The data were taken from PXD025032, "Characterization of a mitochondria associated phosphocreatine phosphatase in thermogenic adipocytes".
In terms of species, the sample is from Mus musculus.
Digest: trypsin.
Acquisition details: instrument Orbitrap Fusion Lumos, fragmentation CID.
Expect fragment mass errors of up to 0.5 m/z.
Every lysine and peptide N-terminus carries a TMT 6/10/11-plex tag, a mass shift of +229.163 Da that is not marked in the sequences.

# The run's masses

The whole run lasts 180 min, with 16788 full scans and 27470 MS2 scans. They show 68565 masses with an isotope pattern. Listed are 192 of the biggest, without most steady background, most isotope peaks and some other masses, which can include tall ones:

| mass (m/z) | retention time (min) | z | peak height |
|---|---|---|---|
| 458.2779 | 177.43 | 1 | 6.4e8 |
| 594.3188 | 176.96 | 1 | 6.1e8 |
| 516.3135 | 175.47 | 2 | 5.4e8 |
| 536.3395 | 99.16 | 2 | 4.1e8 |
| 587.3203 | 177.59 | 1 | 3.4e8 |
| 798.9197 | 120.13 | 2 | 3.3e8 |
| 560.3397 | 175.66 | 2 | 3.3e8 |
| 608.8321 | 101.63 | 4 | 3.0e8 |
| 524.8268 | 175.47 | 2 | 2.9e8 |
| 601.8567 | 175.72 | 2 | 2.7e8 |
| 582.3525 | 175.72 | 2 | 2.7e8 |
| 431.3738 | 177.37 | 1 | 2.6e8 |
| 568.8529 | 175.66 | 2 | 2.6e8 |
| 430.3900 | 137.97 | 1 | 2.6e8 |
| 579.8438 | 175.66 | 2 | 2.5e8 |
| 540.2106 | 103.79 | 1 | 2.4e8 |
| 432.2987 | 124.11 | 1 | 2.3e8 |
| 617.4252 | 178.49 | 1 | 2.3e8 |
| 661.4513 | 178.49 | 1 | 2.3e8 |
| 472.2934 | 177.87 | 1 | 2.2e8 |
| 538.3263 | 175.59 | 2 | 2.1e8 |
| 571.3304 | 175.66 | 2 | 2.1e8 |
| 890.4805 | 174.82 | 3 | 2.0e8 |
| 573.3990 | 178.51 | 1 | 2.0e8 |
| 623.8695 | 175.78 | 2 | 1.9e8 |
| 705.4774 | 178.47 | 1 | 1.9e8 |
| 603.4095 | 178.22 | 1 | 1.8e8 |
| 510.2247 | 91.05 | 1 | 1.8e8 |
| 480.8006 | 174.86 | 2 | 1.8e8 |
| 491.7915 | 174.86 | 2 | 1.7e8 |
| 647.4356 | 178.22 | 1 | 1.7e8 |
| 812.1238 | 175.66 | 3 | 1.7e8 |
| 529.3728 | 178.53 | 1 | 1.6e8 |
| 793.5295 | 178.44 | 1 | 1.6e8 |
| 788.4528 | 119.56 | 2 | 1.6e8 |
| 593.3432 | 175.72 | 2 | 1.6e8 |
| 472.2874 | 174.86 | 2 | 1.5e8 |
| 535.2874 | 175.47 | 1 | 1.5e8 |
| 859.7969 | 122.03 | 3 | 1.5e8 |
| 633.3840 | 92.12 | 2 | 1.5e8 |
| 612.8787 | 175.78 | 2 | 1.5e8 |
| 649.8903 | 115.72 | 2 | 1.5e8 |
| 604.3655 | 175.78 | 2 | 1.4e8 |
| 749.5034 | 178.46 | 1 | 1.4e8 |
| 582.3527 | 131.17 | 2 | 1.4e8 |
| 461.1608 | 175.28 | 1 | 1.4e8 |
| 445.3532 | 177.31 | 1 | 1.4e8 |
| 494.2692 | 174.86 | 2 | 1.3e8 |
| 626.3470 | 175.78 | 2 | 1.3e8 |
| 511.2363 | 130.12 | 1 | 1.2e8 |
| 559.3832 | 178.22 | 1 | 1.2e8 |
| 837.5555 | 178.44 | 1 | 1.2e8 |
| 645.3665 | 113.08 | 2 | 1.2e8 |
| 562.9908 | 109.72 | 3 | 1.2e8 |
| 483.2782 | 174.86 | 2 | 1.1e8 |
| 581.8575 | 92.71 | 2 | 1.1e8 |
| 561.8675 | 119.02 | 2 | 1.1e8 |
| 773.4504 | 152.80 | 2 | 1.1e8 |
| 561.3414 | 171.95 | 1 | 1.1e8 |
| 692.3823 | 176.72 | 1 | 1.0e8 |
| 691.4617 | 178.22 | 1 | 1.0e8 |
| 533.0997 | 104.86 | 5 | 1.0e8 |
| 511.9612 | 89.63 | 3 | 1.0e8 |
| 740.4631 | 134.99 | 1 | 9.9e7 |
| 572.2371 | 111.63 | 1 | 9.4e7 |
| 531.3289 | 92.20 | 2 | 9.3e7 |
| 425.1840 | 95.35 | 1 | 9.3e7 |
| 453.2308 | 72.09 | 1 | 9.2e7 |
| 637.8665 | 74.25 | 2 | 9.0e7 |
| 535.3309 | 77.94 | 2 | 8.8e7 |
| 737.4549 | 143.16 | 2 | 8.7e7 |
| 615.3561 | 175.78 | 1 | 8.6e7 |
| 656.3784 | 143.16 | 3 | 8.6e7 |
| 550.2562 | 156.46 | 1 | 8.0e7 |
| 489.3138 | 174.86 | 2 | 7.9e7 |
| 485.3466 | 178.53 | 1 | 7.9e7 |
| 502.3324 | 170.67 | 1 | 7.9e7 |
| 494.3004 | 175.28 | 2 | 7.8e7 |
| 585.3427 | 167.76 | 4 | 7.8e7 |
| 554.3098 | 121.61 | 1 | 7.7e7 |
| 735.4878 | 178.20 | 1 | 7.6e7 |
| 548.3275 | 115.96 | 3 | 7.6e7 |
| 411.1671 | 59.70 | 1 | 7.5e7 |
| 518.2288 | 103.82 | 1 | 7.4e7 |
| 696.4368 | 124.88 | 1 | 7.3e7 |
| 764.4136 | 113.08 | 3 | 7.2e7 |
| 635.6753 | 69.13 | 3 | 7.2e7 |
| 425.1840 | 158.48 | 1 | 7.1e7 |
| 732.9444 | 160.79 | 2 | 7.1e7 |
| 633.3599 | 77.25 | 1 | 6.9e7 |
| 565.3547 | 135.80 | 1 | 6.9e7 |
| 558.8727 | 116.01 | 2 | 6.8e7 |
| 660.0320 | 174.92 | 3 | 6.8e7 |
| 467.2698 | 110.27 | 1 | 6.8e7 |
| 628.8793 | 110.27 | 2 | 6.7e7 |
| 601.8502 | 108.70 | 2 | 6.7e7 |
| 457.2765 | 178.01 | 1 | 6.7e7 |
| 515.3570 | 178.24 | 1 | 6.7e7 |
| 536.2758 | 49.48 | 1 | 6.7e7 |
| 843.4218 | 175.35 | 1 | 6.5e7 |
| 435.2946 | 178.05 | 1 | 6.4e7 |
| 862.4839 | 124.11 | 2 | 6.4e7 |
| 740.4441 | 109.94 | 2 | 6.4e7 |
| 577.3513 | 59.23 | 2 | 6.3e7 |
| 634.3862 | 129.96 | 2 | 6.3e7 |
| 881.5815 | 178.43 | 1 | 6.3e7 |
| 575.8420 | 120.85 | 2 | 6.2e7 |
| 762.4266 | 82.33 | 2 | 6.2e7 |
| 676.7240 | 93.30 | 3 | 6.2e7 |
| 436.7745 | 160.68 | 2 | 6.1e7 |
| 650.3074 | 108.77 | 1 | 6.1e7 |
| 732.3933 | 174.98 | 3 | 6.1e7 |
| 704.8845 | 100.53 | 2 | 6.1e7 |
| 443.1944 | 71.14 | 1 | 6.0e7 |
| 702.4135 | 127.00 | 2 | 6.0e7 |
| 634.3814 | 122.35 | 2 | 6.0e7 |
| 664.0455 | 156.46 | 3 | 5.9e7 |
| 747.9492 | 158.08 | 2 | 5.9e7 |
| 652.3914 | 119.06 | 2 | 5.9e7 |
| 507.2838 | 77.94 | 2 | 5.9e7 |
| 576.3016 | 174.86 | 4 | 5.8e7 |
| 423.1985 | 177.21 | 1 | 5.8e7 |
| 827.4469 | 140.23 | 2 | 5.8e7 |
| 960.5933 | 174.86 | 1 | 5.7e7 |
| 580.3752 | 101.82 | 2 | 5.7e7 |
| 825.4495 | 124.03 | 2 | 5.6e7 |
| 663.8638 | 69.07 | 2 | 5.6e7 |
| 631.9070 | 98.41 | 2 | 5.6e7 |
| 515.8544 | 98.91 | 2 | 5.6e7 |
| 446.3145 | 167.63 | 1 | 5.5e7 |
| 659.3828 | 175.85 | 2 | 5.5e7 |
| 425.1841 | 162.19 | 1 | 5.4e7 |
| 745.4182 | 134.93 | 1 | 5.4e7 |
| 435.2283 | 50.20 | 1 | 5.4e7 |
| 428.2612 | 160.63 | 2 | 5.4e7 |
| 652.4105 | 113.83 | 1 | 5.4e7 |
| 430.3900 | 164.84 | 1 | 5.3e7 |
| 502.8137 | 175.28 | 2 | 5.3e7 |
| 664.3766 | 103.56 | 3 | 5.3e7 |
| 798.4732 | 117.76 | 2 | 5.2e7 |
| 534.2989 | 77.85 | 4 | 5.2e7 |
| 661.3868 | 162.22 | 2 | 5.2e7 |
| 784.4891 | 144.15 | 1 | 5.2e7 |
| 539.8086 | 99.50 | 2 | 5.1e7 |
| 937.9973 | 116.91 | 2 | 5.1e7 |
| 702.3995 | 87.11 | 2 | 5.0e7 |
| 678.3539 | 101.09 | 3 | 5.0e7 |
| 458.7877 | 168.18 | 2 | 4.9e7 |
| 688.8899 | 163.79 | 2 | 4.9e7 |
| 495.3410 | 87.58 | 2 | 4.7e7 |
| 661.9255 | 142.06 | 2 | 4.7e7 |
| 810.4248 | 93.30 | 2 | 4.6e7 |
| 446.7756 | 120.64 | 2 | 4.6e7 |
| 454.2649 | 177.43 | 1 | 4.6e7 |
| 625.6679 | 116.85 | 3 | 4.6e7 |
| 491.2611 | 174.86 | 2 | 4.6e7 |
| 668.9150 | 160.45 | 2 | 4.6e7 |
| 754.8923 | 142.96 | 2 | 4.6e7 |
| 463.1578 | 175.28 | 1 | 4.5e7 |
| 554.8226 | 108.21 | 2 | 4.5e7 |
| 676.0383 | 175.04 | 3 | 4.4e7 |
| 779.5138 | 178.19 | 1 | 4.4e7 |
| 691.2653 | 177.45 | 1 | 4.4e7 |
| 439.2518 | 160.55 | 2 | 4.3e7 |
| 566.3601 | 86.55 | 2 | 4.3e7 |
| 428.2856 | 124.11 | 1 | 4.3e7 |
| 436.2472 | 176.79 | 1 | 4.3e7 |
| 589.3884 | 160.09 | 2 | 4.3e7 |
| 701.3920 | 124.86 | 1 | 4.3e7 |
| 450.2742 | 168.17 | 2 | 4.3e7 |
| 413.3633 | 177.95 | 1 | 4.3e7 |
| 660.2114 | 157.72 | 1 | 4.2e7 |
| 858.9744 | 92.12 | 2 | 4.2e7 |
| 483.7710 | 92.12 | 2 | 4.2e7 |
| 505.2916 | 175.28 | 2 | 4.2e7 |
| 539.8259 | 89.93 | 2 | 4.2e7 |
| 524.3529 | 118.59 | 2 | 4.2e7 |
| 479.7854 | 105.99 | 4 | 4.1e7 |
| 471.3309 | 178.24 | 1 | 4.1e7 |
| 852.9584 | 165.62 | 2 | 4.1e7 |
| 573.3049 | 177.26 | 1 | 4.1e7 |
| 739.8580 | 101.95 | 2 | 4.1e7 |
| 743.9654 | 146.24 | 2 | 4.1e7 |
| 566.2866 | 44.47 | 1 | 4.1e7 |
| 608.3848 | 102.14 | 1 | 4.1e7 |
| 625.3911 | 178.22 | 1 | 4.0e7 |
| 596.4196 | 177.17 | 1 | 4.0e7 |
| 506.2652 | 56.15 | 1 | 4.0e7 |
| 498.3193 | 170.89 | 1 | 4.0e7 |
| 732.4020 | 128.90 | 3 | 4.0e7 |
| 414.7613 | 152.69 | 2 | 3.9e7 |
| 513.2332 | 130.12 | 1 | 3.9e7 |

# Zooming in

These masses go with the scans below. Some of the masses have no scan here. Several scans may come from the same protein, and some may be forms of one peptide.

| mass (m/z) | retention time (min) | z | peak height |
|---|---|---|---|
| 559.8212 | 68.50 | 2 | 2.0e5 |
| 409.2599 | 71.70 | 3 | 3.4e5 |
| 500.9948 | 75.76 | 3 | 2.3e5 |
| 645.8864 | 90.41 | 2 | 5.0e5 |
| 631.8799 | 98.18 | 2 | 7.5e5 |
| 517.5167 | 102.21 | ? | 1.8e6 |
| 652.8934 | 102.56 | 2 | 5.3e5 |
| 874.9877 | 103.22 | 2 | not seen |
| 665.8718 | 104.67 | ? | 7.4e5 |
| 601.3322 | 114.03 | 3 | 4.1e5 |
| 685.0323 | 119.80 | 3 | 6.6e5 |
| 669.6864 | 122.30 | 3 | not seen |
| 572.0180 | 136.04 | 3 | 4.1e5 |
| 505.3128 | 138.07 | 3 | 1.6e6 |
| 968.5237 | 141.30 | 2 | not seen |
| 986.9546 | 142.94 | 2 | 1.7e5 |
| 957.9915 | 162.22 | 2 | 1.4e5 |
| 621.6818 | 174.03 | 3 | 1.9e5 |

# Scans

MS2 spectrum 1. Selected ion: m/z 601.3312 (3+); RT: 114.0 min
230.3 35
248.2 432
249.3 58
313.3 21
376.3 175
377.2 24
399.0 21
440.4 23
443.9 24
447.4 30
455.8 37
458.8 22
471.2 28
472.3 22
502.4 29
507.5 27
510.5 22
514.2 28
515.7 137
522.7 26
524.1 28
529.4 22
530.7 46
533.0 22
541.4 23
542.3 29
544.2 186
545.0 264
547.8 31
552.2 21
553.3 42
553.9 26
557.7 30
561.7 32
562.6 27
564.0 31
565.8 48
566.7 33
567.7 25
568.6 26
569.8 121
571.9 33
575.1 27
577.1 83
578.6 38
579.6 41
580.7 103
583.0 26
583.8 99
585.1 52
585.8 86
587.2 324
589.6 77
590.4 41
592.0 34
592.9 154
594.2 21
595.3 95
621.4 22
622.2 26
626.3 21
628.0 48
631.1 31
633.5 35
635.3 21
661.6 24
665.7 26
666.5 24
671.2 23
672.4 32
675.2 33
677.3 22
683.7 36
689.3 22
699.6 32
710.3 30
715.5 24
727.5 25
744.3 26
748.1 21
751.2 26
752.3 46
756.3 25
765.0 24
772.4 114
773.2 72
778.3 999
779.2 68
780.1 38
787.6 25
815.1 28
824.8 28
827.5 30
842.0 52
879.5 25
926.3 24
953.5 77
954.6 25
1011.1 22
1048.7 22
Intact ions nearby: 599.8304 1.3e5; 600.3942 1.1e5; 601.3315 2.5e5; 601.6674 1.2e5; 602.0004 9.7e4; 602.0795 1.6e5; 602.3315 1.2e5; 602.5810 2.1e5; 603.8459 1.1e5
Peak identities: nothing assigned
Peptide: not identified

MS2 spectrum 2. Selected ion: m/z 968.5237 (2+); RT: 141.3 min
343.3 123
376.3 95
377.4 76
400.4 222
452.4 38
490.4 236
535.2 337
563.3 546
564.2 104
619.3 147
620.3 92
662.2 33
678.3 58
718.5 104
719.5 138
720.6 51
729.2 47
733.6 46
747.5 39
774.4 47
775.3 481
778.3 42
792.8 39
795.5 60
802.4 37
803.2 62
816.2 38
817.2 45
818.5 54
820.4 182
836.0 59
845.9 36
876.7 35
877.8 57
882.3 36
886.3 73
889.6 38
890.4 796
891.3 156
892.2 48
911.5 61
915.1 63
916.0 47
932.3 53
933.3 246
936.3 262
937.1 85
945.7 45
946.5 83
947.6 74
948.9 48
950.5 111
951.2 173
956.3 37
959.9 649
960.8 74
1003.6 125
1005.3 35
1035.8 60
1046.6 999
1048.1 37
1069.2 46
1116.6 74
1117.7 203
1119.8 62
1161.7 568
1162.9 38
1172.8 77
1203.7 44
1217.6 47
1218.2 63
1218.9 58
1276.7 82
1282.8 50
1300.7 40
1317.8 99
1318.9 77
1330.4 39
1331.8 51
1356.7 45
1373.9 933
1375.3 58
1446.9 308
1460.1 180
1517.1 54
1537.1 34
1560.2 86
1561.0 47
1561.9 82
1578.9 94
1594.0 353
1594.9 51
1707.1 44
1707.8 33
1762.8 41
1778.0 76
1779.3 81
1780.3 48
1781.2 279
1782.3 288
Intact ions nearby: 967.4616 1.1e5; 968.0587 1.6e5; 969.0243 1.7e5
Peak identities: [(376.3, "y1 +K"), (490.4, "y2 +N"), (619.3, "y3 +E"), (733.6, "y4 +N"), (820.4, "y5 +S"), (933.3, "y6 +I"), (1046.6, "y7 +I"), (1161.7, "y8 +D"), (1276.7, "y9 +D"), (1373.9, "y10 +P"), (1594.0, "y12 +GY"), (343.3, "b1 +I"), (400.4, "b2 +G"), (563.3, "b3 +Y"), (775.3, "b5 +PD"), (890.4, "b6 +D"), (1003.6, "b7 +I"), (1116.6, "b8 +I"), (1203.7, "b9 +S"), (1317.8, "b10 +N"), (1446.9, "b11 +E"), (802.4, "y5-18"), (1356.7, "y10-17"), (1300.7, "b10-17"), (535.2, "a3"), (747.5, "a5"), (959.9, "p-18(2+)"), (564.2, "b3+i"), (891.3, "b6+i"), (1162.9, "y8+i"), (1318.9, "b10+i"), (1594.9, "y12+i")]
Peptide: IGYPDDIISNENK
Confidence: confident
Source protein: Neprilysin (Mme, Q61391)

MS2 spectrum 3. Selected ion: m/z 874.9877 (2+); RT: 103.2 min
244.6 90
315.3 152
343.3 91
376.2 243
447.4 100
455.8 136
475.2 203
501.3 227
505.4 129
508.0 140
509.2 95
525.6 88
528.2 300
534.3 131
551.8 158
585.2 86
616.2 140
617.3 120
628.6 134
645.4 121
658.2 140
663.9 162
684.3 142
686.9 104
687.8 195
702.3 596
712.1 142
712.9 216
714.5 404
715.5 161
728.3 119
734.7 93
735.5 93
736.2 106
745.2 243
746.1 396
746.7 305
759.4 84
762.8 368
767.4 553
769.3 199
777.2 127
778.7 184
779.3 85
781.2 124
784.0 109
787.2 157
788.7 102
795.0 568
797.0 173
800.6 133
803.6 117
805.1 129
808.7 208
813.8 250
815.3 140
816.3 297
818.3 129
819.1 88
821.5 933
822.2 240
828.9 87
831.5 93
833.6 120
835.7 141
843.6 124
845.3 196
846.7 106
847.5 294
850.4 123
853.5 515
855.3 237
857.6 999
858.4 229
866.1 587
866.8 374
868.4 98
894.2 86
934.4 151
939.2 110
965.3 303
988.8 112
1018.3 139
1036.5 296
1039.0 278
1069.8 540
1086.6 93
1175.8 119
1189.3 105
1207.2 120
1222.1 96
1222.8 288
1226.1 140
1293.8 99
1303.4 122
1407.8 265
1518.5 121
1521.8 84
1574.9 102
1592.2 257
Peak identities: [(376.2, "y1 +K"), (447.4, "y2 +A"), (534.3, "y3 +S"), (735.5, "y5 +SN"), (934.4, "y7 +AQ"), (343.3, "b1 +I"), (528.2, "b3 +NA"), (714.5, "b4 +W"), (815.3, "b5 +T"), (868.4, "b6-18"), (315.3, "a1"), (866.1, "p-18(2+)"), (715.5, "b4+i")]
Peptide: INAWTAQSNSAK
Confidence: likely
Source protein: Lactadherin (Mfge8, P21956), if the peptide is right

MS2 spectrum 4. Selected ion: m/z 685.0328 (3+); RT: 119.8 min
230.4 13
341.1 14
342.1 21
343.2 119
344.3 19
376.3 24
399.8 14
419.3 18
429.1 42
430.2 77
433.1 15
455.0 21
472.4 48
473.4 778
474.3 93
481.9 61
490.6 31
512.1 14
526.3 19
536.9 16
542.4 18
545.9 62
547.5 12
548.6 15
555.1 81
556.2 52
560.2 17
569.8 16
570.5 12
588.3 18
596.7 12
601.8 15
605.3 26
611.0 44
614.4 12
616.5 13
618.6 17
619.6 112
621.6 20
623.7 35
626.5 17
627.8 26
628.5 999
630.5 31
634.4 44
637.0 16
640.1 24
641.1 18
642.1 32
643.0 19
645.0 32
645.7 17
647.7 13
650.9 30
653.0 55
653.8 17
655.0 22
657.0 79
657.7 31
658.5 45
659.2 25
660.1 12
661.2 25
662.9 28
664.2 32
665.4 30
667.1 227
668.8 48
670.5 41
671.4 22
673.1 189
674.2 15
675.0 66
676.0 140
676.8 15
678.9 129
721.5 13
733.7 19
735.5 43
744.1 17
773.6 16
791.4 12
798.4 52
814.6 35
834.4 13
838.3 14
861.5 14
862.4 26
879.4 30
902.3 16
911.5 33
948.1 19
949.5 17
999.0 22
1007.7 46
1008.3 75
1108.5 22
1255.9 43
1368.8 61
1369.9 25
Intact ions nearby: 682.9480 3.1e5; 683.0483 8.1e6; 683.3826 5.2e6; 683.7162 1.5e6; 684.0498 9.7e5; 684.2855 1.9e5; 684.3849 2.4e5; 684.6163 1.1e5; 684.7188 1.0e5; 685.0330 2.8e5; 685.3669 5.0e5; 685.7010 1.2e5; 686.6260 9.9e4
Peak identities: [(376.3, "y1 +K"), (473.4, "y2 +P"), (343.2, "y4(2+) +PD"), (667.1, "y10(2+)"), (634.4, "b4"), (879.4, "b7 +SGT"), (1108.5, "b9 +TQ"), (555.1, "b9(2+)"), (628.5, "b10(2+) +F"), (1368.8, "b11 +I"), (619.6, "b10-18(2+)"), (676.0, "b11-18(2+)"), (474.3, "y2+i"), (1369.9, "b11+i")]
Peptide: SESTSGTTQFIPDPK
Confidence: confident
Source protein: MICOS complex subunit Mic27 (Apool, Q78IK4)

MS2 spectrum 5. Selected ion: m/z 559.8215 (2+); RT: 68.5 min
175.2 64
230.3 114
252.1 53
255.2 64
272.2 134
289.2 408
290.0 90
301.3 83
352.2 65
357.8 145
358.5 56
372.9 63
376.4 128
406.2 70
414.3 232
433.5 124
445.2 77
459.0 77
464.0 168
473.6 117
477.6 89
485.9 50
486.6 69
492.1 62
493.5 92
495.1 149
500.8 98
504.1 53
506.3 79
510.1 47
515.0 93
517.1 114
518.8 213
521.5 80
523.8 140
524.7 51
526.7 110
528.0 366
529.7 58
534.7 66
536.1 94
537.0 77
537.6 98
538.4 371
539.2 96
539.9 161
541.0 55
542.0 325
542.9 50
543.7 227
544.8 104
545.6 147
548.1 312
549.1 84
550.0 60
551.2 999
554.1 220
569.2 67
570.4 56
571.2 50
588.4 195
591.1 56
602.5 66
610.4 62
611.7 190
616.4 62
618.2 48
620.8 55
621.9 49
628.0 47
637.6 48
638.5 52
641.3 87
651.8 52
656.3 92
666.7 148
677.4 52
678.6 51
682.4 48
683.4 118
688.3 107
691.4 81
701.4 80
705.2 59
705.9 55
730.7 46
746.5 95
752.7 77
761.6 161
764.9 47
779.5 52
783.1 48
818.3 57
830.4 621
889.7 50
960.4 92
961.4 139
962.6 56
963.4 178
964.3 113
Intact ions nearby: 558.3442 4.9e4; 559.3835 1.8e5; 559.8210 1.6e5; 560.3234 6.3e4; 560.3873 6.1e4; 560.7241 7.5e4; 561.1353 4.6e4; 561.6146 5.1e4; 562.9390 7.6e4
Peak identities: [(175.2, "y1 +R"), (289.2, "y2 +N"), (618.2, "y5 +SLE"), (705.2, "y6 +S"), (301.3, "b1 +A"), (414.3, "b2 +L"), (588.4, "b4 +SS"), (701.4, "b5 +L"), (830.4, "b6 +E"), (272.2, "y2-17"), (688.3, "y6-17"), (683.4, "b5-18"), (551.2, "p-18(2+)")]
Peptide: ALSSLENR
Confidence: confident
Source protein: Transmembrane protein 143 (Tmem143, Q8VD26)

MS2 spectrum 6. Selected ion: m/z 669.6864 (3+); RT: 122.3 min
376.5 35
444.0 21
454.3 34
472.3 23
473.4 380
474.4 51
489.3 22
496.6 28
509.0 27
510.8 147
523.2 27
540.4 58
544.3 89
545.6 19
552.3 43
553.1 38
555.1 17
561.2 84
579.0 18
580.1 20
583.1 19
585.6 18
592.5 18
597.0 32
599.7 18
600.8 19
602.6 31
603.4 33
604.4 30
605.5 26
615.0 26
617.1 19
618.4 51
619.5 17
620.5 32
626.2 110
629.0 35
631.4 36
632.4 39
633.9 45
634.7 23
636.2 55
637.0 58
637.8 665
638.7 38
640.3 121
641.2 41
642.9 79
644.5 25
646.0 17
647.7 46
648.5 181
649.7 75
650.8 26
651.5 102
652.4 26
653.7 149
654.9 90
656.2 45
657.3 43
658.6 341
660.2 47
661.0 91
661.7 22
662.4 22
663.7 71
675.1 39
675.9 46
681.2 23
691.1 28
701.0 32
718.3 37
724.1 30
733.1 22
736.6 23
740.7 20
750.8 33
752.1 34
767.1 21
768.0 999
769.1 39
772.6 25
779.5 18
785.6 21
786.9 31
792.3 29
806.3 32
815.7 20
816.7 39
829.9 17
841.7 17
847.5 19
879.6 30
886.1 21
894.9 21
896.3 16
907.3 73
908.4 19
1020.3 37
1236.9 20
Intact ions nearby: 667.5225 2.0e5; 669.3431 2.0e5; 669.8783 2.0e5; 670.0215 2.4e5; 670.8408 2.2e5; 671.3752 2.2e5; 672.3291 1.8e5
Peak identities: [(473.4, "y2 +PK"), (544.3, "y3 +A"), (658.6, "y4 +N"), (792.3, "b5"), (907.3, "b6 +D"), (510.8, "b7(2+) +I"), (561.2, "b8(2+) +T"), (768.0, "b12(2+)"), (640.3, "y4-18"), (474.4, "y2+i"), (641.2, "y4-18+i"), (908.4, "b6+i")]
Peptide: SESQMDITDINAPK
Confidence: confident
Source protein: Neprilysin (Mme, Q61391)

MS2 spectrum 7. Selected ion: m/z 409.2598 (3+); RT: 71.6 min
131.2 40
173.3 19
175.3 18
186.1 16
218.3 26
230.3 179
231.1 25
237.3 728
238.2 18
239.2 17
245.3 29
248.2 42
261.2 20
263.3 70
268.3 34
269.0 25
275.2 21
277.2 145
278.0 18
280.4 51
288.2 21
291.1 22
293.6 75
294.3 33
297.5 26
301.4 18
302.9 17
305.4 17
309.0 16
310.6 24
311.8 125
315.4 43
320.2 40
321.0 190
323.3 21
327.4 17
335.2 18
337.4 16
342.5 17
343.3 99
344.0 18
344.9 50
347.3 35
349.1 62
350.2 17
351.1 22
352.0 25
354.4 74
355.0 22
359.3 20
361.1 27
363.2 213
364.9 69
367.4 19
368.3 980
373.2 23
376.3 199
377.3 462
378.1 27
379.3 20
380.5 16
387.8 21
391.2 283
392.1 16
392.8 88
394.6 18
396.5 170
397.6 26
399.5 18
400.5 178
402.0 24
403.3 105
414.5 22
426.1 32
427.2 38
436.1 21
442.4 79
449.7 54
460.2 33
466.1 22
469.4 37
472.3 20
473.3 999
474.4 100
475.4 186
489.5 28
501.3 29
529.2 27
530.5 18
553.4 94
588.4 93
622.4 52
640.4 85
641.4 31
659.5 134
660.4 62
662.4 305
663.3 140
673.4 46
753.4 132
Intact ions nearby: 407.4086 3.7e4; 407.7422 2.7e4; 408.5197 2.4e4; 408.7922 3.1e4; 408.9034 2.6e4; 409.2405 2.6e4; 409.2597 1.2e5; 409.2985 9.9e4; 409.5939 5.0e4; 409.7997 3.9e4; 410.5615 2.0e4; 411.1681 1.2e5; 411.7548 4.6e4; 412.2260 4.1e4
Peak identities: [(376.3, "y1 +K"), (473.3, "y2 +P"), (237.3, "y2(2+)"), (673.4, "y4 +SL"), (553.4, "b3 +HSV"), (277.2, "b3(2+)"), (640.4, "b4 +S"), (321.0, "b4(2+)"), (753.4, "b5 +L"), (377.3, "b5(2+)"), (311.8, "b4-18(2+)"), (368.3, "b5-18(2+)"), (403.3, "p-18(3+)"), (474.4, "y2+i"), (641.4, "b4+i")]
Peptide: HSVSLPK
Confidence: possible
Source protein: MICOS complex subunit Mic27 (Apool, Q78IK4), if the peptide is right

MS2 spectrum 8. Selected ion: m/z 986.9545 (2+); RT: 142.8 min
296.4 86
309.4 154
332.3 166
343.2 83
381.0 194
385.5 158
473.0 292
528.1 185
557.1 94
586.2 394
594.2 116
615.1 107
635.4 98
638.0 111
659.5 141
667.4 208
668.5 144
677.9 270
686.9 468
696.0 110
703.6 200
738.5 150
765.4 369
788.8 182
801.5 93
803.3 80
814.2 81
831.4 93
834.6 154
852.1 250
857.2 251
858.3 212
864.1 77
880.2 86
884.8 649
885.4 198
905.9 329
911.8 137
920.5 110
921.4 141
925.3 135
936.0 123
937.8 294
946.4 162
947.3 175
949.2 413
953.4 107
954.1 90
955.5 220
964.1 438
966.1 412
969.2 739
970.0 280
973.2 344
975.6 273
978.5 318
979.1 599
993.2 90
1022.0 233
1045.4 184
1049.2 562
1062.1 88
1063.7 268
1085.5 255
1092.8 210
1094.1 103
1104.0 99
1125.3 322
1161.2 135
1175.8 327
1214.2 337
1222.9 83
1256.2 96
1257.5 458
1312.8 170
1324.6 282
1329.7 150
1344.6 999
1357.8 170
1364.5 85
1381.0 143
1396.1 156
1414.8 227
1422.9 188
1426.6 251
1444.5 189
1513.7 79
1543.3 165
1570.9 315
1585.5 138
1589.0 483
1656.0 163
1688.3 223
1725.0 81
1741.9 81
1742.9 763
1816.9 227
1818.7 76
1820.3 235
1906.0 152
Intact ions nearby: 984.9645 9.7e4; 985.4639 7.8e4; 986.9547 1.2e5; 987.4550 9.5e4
Peak identities: nothing assigned
Peptide: unknown

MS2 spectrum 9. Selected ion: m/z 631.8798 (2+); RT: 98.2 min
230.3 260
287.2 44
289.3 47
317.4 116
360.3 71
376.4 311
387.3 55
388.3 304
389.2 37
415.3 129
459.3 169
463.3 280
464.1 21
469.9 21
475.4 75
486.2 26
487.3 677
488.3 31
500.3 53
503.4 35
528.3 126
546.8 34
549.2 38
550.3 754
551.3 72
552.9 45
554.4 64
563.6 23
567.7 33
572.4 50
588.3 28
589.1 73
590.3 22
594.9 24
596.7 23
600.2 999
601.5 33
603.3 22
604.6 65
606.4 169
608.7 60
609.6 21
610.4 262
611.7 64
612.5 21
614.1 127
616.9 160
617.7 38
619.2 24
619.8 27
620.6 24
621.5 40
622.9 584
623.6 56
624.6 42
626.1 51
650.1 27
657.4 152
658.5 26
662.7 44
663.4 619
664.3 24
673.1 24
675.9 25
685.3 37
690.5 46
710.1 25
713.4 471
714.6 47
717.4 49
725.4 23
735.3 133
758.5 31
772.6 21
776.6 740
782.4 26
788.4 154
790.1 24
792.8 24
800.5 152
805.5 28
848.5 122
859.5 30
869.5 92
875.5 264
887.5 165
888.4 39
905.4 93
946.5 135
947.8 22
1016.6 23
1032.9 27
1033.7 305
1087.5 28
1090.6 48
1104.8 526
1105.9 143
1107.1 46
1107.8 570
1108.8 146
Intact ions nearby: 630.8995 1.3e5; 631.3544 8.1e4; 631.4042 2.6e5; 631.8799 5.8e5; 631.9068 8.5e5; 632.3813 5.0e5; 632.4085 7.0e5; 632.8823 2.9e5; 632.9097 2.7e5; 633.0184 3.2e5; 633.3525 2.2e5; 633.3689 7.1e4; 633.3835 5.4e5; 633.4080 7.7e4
Peak identities: [(376.4, "y1 +K"), (475.4, "y2 +V"), (606.4, "y3 +M"), (735.3, "y4 +E"), (848.5, "y5 +L"), (287.2, "b1 +G"), (415.3, "b2 +Q"), (528.3, "b3 +L"), (657.4, "b4 +E"), (788.4, "b5 +M"), (887.5, "b6 +V"), (717.4, "y4-18"), (869.5, "b6-18"), (387.3, "a2"), (500.3, "a3"), (622.9, "p-18(2+)"), (658.5, "b4+i"), (888.4, "b6+i")]
Peptide: GQLEMVK
Confidence: confident
Source protein: Glycerol-3-phosphate acyltransferase 1, mitochondrial (Gpam, Q61586)

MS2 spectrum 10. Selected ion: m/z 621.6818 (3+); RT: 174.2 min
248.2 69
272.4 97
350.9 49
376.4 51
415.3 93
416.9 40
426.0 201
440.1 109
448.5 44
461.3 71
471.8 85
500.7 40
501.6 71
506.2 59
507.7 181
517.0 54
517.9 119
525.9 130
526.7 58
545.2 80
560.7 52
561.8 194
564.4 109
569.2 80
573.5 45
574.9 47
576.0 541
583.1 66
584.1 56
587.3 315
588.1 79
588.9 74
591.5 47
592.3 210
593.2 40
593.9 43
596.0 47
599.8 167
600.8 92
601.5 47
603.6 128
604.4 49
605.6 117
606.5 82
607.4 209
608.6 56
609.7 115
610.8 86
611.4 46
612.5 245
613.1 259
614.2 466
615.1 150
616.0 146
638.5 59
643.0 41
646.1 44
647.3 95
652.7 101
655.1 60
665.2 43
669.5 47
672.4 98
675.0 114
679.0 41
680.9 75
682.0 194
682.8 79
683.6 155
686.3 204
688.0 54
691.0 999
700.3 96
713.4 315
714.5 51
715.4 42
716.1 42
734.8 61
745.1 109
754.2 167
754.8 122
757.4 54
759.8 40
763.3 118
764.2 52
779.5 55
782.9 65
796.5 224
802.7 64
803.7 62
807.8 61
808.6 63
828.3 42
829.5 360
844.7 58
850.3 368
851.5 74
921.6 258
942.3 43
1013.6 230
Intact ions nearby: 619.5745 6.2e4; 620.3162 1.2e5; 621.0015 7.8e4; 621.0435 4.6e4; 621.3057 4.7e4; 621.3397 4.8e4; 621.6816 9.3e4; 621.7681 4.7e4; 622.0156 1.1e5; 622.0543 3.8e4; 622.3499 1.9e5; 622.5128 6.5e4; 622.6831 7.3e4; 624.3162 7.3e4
Peak identities: [(614.2, "y4"), (713.4, "y5 +V"), (850.3, "y6 +H"), (461.3, "y7(2+) +A"), (517.9, "y8(2+) +L"), (587.3, "b4"), (829.5, "b6 +LE"), (471.8, "b7(2+) +L"), (1013.6, "b8 +A"), (576.0, "b9(2+) +H"), (682.0, "b11(2+) +VL"), (763.3, "b12(2+) +Y"), (672.4, "a5"), (615.1, "y4+i"), (714.5, "y5+i")]
Peptide: SAQALELAHVLYYR
Confidence: confident
Source protein: Transmembrane protein 143 (Tmem143, Q8VD26)

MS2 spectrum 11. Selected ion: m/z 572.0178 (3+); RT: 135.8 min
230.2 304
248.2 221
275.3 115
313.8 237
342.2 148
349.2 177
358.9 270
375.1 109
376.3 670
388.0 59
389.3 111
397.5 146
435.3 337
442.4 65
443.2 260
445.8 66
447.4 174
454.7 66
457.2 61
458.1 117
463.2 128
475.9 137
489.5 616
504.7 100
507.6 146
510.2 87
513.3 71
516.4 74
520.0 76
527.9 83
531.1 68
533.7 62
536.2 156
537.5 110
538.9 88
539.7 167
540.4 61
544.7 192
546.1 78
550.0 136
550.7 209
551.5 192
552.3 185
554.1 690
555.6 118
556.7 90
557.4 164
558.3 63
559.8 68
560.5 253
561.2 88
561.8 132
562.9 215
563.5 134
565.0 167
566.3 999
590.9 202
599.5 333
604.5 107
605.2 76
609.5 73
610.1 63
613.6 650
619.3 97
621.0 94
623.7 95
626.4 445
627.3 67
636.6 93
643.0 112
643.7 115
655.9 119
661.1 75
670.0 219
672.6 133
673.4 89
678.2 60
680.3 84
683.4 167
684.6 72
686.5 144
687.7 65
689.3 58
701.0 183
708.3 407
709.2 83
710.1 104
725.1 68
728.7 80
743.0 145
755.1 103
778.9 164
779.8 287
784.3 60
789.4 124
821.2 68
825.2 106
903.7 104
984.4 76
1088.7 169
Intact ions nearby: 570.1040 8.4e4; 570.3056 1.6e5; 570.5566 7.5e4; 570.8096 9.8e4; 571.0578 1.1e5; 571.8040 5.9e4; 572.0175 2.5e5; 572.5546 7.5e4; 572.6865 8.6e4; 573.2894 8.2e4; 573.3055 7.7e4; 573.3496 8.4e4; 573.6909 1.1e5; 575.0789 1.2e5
Peak identities: [(376.3, "y1 +K"), (489.5, "y2 +I"), (683.4, "y4 +GH"), (463.2, "y6(2+) +NQ"), (686.5, "y10(2+)"), (442.4, "b2 +LV"), (513.3, "b3 +A"), (789.4, "b5 +LY"), (516.4, "b7(2+) +NQ"), (613.6, "b9(2+) +GH"), (670.0, "b10(2+) +I"), (544.7, "y7(2+) or b8(2+)"), (626.4, "y3 or b4"), (1088.7, "y7 or b8"), (566.3, "p-18(3+)"), (684.6, "y4+i")]
Peptide: LVALYNQGHIK
Confidence: confident
Source protein: Synaptic vesicle membrane protein VAT-1 homolog (Vat1, Q62465)

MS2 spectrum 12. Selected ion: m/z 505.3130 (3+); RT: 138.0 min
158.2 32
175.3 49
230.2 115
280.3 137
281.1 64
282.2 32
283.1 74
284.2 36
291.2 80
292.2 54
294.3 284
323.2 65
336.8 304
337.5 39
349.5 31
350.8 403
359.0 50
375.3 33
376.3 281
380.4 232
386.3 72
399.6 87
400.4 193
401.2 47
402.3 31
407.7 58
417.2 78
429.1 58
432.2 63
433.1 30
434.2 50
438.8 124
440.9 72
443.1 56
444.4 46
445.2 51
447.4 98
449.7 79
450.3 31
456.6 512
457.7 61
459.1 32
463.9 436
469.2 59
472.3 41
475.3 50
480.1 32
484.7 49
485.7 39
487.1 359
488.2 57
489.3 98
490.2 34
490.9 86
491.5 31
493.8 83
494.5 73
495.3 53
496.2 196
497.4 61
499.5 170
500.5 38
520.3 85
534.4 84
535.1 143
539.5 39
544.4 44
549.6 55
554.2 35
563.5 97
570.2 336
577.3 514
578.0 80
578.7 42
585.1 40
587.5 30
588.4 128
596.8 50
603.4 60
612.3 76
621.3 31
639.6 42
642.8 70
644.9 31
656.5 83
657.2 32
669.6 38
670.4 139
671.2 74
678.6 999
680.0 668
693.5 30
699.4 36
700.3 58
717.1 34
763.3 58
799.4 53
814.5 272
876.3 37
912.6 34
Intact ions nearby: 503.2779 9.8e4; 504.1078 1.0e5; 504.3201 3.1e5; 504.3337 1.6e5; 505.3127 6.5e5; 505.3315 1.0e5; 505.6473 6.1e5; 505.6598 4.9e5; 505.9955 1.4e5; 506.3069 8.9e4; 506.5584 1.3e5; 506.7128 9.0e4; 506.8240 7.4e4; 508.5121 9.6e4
Peak identities: [(475.3, "y3 +NWR"), (588.4, "y4 +L"), (814.5, "y6 +PE"), (587.5, "b1 +K"), (294.3, "b1(2+)"), (350.8, "b2(2+) +L"), (463.9, "b4(2+) +PE"), (520.3, "b5(2+) +L"), (577.3, "b6(2+) +N"), (670.4, "b7(2+) +W"), (499.5, "p-18(3+)")]
Peptide: KLPELNWR
Confidence: confident
Source protein: Glycerol-3-phosphate acyltransferase 1, mitochondrial (Gpam, Q61586)

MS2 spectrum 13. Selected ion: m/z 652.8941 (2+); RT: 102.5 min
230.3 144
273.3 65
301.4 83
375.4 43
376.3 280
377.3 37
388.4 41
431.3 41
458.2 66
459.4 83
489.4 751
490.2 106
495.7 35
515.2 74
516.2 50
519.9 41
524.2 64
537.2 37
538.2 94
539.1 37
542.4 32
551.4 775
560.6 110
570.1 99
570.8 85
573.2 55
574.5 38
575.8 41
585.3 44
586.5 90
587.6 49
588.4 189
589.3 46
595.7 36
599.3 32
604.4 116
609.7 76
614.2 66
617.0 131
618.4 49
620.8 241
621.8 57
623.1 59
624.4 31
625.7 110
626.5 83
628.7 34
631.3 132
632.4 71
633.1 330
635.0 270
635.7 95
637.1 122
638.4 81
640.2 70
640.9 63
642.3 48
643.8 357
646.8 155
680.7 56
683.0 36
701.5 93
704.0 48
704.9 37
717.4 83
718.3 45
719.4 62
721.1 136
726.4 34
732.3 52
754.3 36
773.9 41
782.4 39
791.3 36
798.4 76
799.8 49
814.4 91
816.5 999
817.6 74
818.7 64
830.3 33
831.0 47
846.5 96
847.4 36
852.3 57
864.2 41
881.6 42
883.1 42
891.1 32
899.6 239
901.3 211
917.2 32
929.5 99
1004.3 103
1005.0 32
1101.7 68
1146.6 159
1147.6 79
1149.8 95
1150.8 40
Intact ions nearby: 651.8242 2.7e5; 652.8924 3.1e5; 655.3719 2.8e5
Peak identities: [(376.3, "y1 +K"), (489.4, "y2 +I"), (604.4, "y3 +D"), (717.4, "y4 +L"), (846.5, "y5 +E"), (301.4, "b1 +A"), (588.4, "b4 +SAE"), (701.5, "b5 +L"), (816.5, "b6 +D"), (929.5, "b7 +I"), (798.4, "b6-18"), (273.3, "a1"), (431.3, "a3"), (459.4, "b3 or y6(2+)"), (643.8, "p-18(2+)"), (377.3, "y1+i"), (490.2, "y2+i"), (589.3, "b4+i"), (718.3, "y4+i"), (817.6, "b6+i"), (847.4, "y5+i")]
Peptide: ASAELDIK
Confidence: confident
Source protein: Microtubule-associated protein 1B (Map1b, P14873)

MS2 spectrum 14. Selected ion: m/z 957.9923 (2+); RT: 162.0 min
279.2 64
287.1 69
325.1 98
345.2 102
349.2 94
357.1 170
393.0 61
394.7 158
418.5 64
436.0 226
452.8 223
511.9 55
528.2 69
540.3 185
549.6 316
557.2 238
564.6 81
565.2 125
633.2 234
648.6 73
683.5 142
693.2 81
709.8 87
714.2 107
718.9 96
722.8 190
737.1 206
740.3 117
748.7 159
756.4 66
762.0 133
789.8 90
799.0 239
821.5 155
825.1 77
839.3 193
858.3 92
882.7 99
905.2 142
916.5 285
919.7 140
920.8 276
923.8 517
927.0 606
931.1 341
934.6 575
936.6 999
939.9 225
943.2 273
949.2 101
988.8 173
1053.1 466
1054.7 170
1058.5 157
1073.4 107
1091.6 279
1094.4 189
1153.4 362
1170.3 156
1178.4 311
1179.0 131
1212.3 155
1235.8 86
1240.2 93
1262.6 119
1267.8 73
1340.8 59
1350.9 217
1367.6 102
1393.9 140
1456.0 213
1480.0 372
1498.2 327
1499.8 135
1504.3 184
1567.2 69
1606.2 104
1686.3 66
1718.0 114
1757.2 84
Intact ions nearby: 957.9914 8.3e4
Peak identities: [(349.2, "y3 +SSR"), (549.6, "y5 +LS"), (648.6, "y6 +V"), (1091.6, "y10"), (1178.4, "y11 +S"), (1350.9, "y13 +AT"), (1498.2, "y14 +F"), (287.1, "b1 +G"), (565.2, "b3 +MF"), (923.8, "b7"), (1153.4, "b9 +TE"), (1267.8, "b10 +N"), (1480.0, "b12 +VL"), (1567.2, "b13 +S"), (1262.6, "y12-17"), (949.2, "p-18(2+)")]
Peptide: GMFATSVTENVLSSSR
Confidence: confident
Source protein: Glycerol-3-phosphate acyltransferase 1, mitochondrial (Gpam, Q61586)

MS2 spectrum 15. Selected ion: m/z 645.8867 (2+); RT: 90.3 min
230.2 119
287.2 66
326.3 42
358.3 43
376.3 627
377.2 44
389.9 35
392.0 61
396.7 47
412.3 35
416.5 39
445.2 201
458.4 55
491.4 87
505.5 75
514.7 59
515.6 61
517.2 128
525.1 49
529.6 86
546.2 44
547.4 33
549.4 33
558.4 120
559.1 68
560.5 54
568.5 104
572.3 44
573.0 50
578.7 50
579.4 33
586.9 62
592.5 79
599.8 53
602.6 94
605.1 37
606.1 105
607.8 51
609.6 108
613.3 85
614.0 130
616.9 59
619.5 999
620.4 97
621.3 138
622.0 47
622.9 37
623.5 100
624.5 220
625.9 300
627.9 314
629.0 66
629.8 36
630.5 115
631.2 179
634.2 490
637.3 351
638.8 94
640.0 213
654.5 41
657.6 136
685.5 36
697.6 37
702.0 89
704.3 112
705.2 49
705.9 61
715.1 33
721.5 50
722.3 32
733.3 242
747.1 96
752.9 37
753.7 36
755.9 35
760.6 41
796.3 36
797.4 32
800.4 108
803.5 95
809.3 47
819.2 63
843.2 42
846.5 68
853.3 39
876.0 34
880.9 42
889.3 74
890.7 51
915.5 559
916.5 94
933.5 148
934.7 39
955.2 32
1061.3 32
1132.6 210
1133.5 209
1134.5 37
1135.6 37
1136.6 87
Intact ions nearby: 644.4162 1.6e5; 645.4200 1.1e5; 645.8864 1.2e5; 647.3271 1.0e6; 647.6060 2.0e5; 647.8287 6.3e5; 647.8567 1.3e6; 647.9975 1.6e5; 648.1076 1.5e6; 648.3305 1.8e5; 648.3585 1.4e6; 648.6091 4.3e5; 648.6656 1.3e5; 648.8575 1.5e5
Peak identities: [(376.3, "y1 +K"), (491.4, "y2 +D"), (733.3, "y4 +EL"), (846.5, "y5 +L"), (933.5, "y6 +S"), (445.2, "b3 +AGS"), (558.4, "b4 +L"), (800.4, "b6 +EL"), (915.5, "b7 +D"), (637.3, "p-18(2+)"), (377.2, "y1+i"), (934.7, "y6+i")]
Peptide: AGSLELDK
Confidence: probable
Source protein: Kinesin-like protein KIF11 (Kif11, Q6P9P6)

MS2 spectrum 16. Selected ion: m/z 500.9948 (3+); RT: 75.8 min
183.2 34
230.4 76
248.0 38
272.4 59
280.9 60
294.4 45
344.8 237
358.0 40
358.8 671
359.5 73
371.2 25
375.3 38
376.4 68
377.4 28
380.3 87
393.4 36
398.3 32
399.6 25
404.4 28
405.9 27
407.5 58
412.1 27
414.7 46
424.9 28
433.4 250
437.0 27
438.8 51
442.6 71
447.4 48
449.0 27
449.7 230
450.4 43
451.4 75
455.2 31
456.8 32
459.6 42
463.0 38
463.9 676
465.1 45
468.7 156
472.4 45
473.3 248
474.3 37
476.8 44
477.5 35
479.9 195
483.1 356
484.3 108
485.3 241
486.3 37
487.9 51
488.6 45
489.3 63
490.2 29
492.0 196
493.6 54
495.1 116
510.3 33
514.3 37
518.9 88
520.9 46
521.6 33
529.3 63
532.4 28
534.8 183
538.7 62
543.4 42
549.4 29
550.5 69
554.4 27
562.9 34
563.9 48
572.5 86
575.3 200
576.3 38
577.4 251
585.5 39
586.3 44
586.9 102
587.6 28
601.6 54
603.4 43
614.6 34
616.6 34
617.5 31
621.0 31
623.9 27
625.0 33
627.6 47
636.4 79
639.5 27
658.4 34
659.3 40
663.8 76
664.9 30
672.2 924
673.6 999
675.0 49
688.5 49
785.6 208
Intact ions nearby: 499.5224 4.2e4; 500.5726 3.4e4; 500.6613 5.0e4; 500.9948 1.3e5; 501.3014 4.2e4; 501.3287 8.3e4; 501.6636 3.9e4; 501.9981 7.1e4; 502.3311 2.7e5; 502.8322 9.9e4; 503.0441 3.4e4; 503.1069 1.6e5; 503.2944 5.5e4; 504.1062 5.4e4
Peak identities: [(376.4, "y1 +K"), (433.4, "y2 +G"), (575.3, "y4 +AA"), (344.8, "y5(2+) +L"), (358.8, "b2(2+) +KE"), (463.9, "b4(2+) +PL"), (534.8, "b6(2+) +AA"), (785.6, "y6 or a3"), (495.1, "p-18(3+)"), (576.3, "y4+i")]
Peptide: KEPLAAGK
Confidence: probable
Source protein: Microtubule-associated protein 1B (Map1b, P14873)

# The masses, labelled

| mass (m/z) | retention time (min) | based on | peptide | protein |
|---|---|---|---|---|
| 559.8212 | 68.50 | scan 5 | ALSSLENR | Tmem143 |
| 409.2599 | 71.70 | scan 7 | HSVSLPK (uncertain) | Apool, if the peptide is right |
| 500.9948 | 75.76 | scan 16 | KEPLAAGK | Map1b |
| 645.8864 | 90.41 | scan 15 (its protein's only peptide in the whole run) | AGSLELDK | Kif11 (rests on one peptide) |
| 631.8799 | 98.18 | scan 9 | GQLEMVK | Gpam |
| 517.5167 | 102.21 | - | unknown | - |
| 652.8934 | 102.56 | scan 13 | ASAELDIK | Map1b |
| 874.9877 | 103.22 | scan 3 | INAWTAQSNSAK (uncertain) | Mfge8, if the peptide is right |
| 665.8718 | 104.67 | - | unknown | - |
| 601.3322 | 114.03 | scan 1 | unknown | - |
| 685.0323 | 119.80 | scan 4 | SESTSGTTQFIPDPK | Apool |
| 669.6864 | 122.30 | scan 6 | SESQMDITDINAPK | Mme |
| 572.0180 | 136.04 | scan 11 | LVALYNQGHIK | Vat1 |
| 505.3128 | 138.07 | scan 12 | KLPELNWR | Gpam |
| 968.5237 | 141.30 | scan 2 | IGYPDDIISNENK | Mme |
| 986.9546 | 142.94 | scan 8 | unknown | - |
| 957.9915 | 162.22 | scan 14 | GMFATSVTENVLSSSR | Gpam |
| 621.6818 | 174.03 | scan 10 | SAQALELAHVLYYR | Tmem143 |

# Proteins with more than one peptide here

- Scans 2 and 6: 2 peptides of Neprilysin (Mme, Q61391). These scans cover residues 4-17 and 480-492 of its 750 residues.
- Scans 5 and 10: 2 peptides of Transmembrane protein 143 (Tmem143, Q8VD26). These scans cover residues 40-47 and 329-342 of its 458 residues.
- Scans 9, 12 and 14: 3 peptides of Glycerol-3-phosphate acyltransferase 1, mitochondrial (Gpam, Q61586). These scans cover residues 123-138, 209-215 and 679-686 of its 827 residues.
- Scans 13 and 16: 2 peptides of Microtubule-associated protein 1B (Map1b, P14873). These scans cover residues 765-772 and 1232-1239 of its 2464 residues.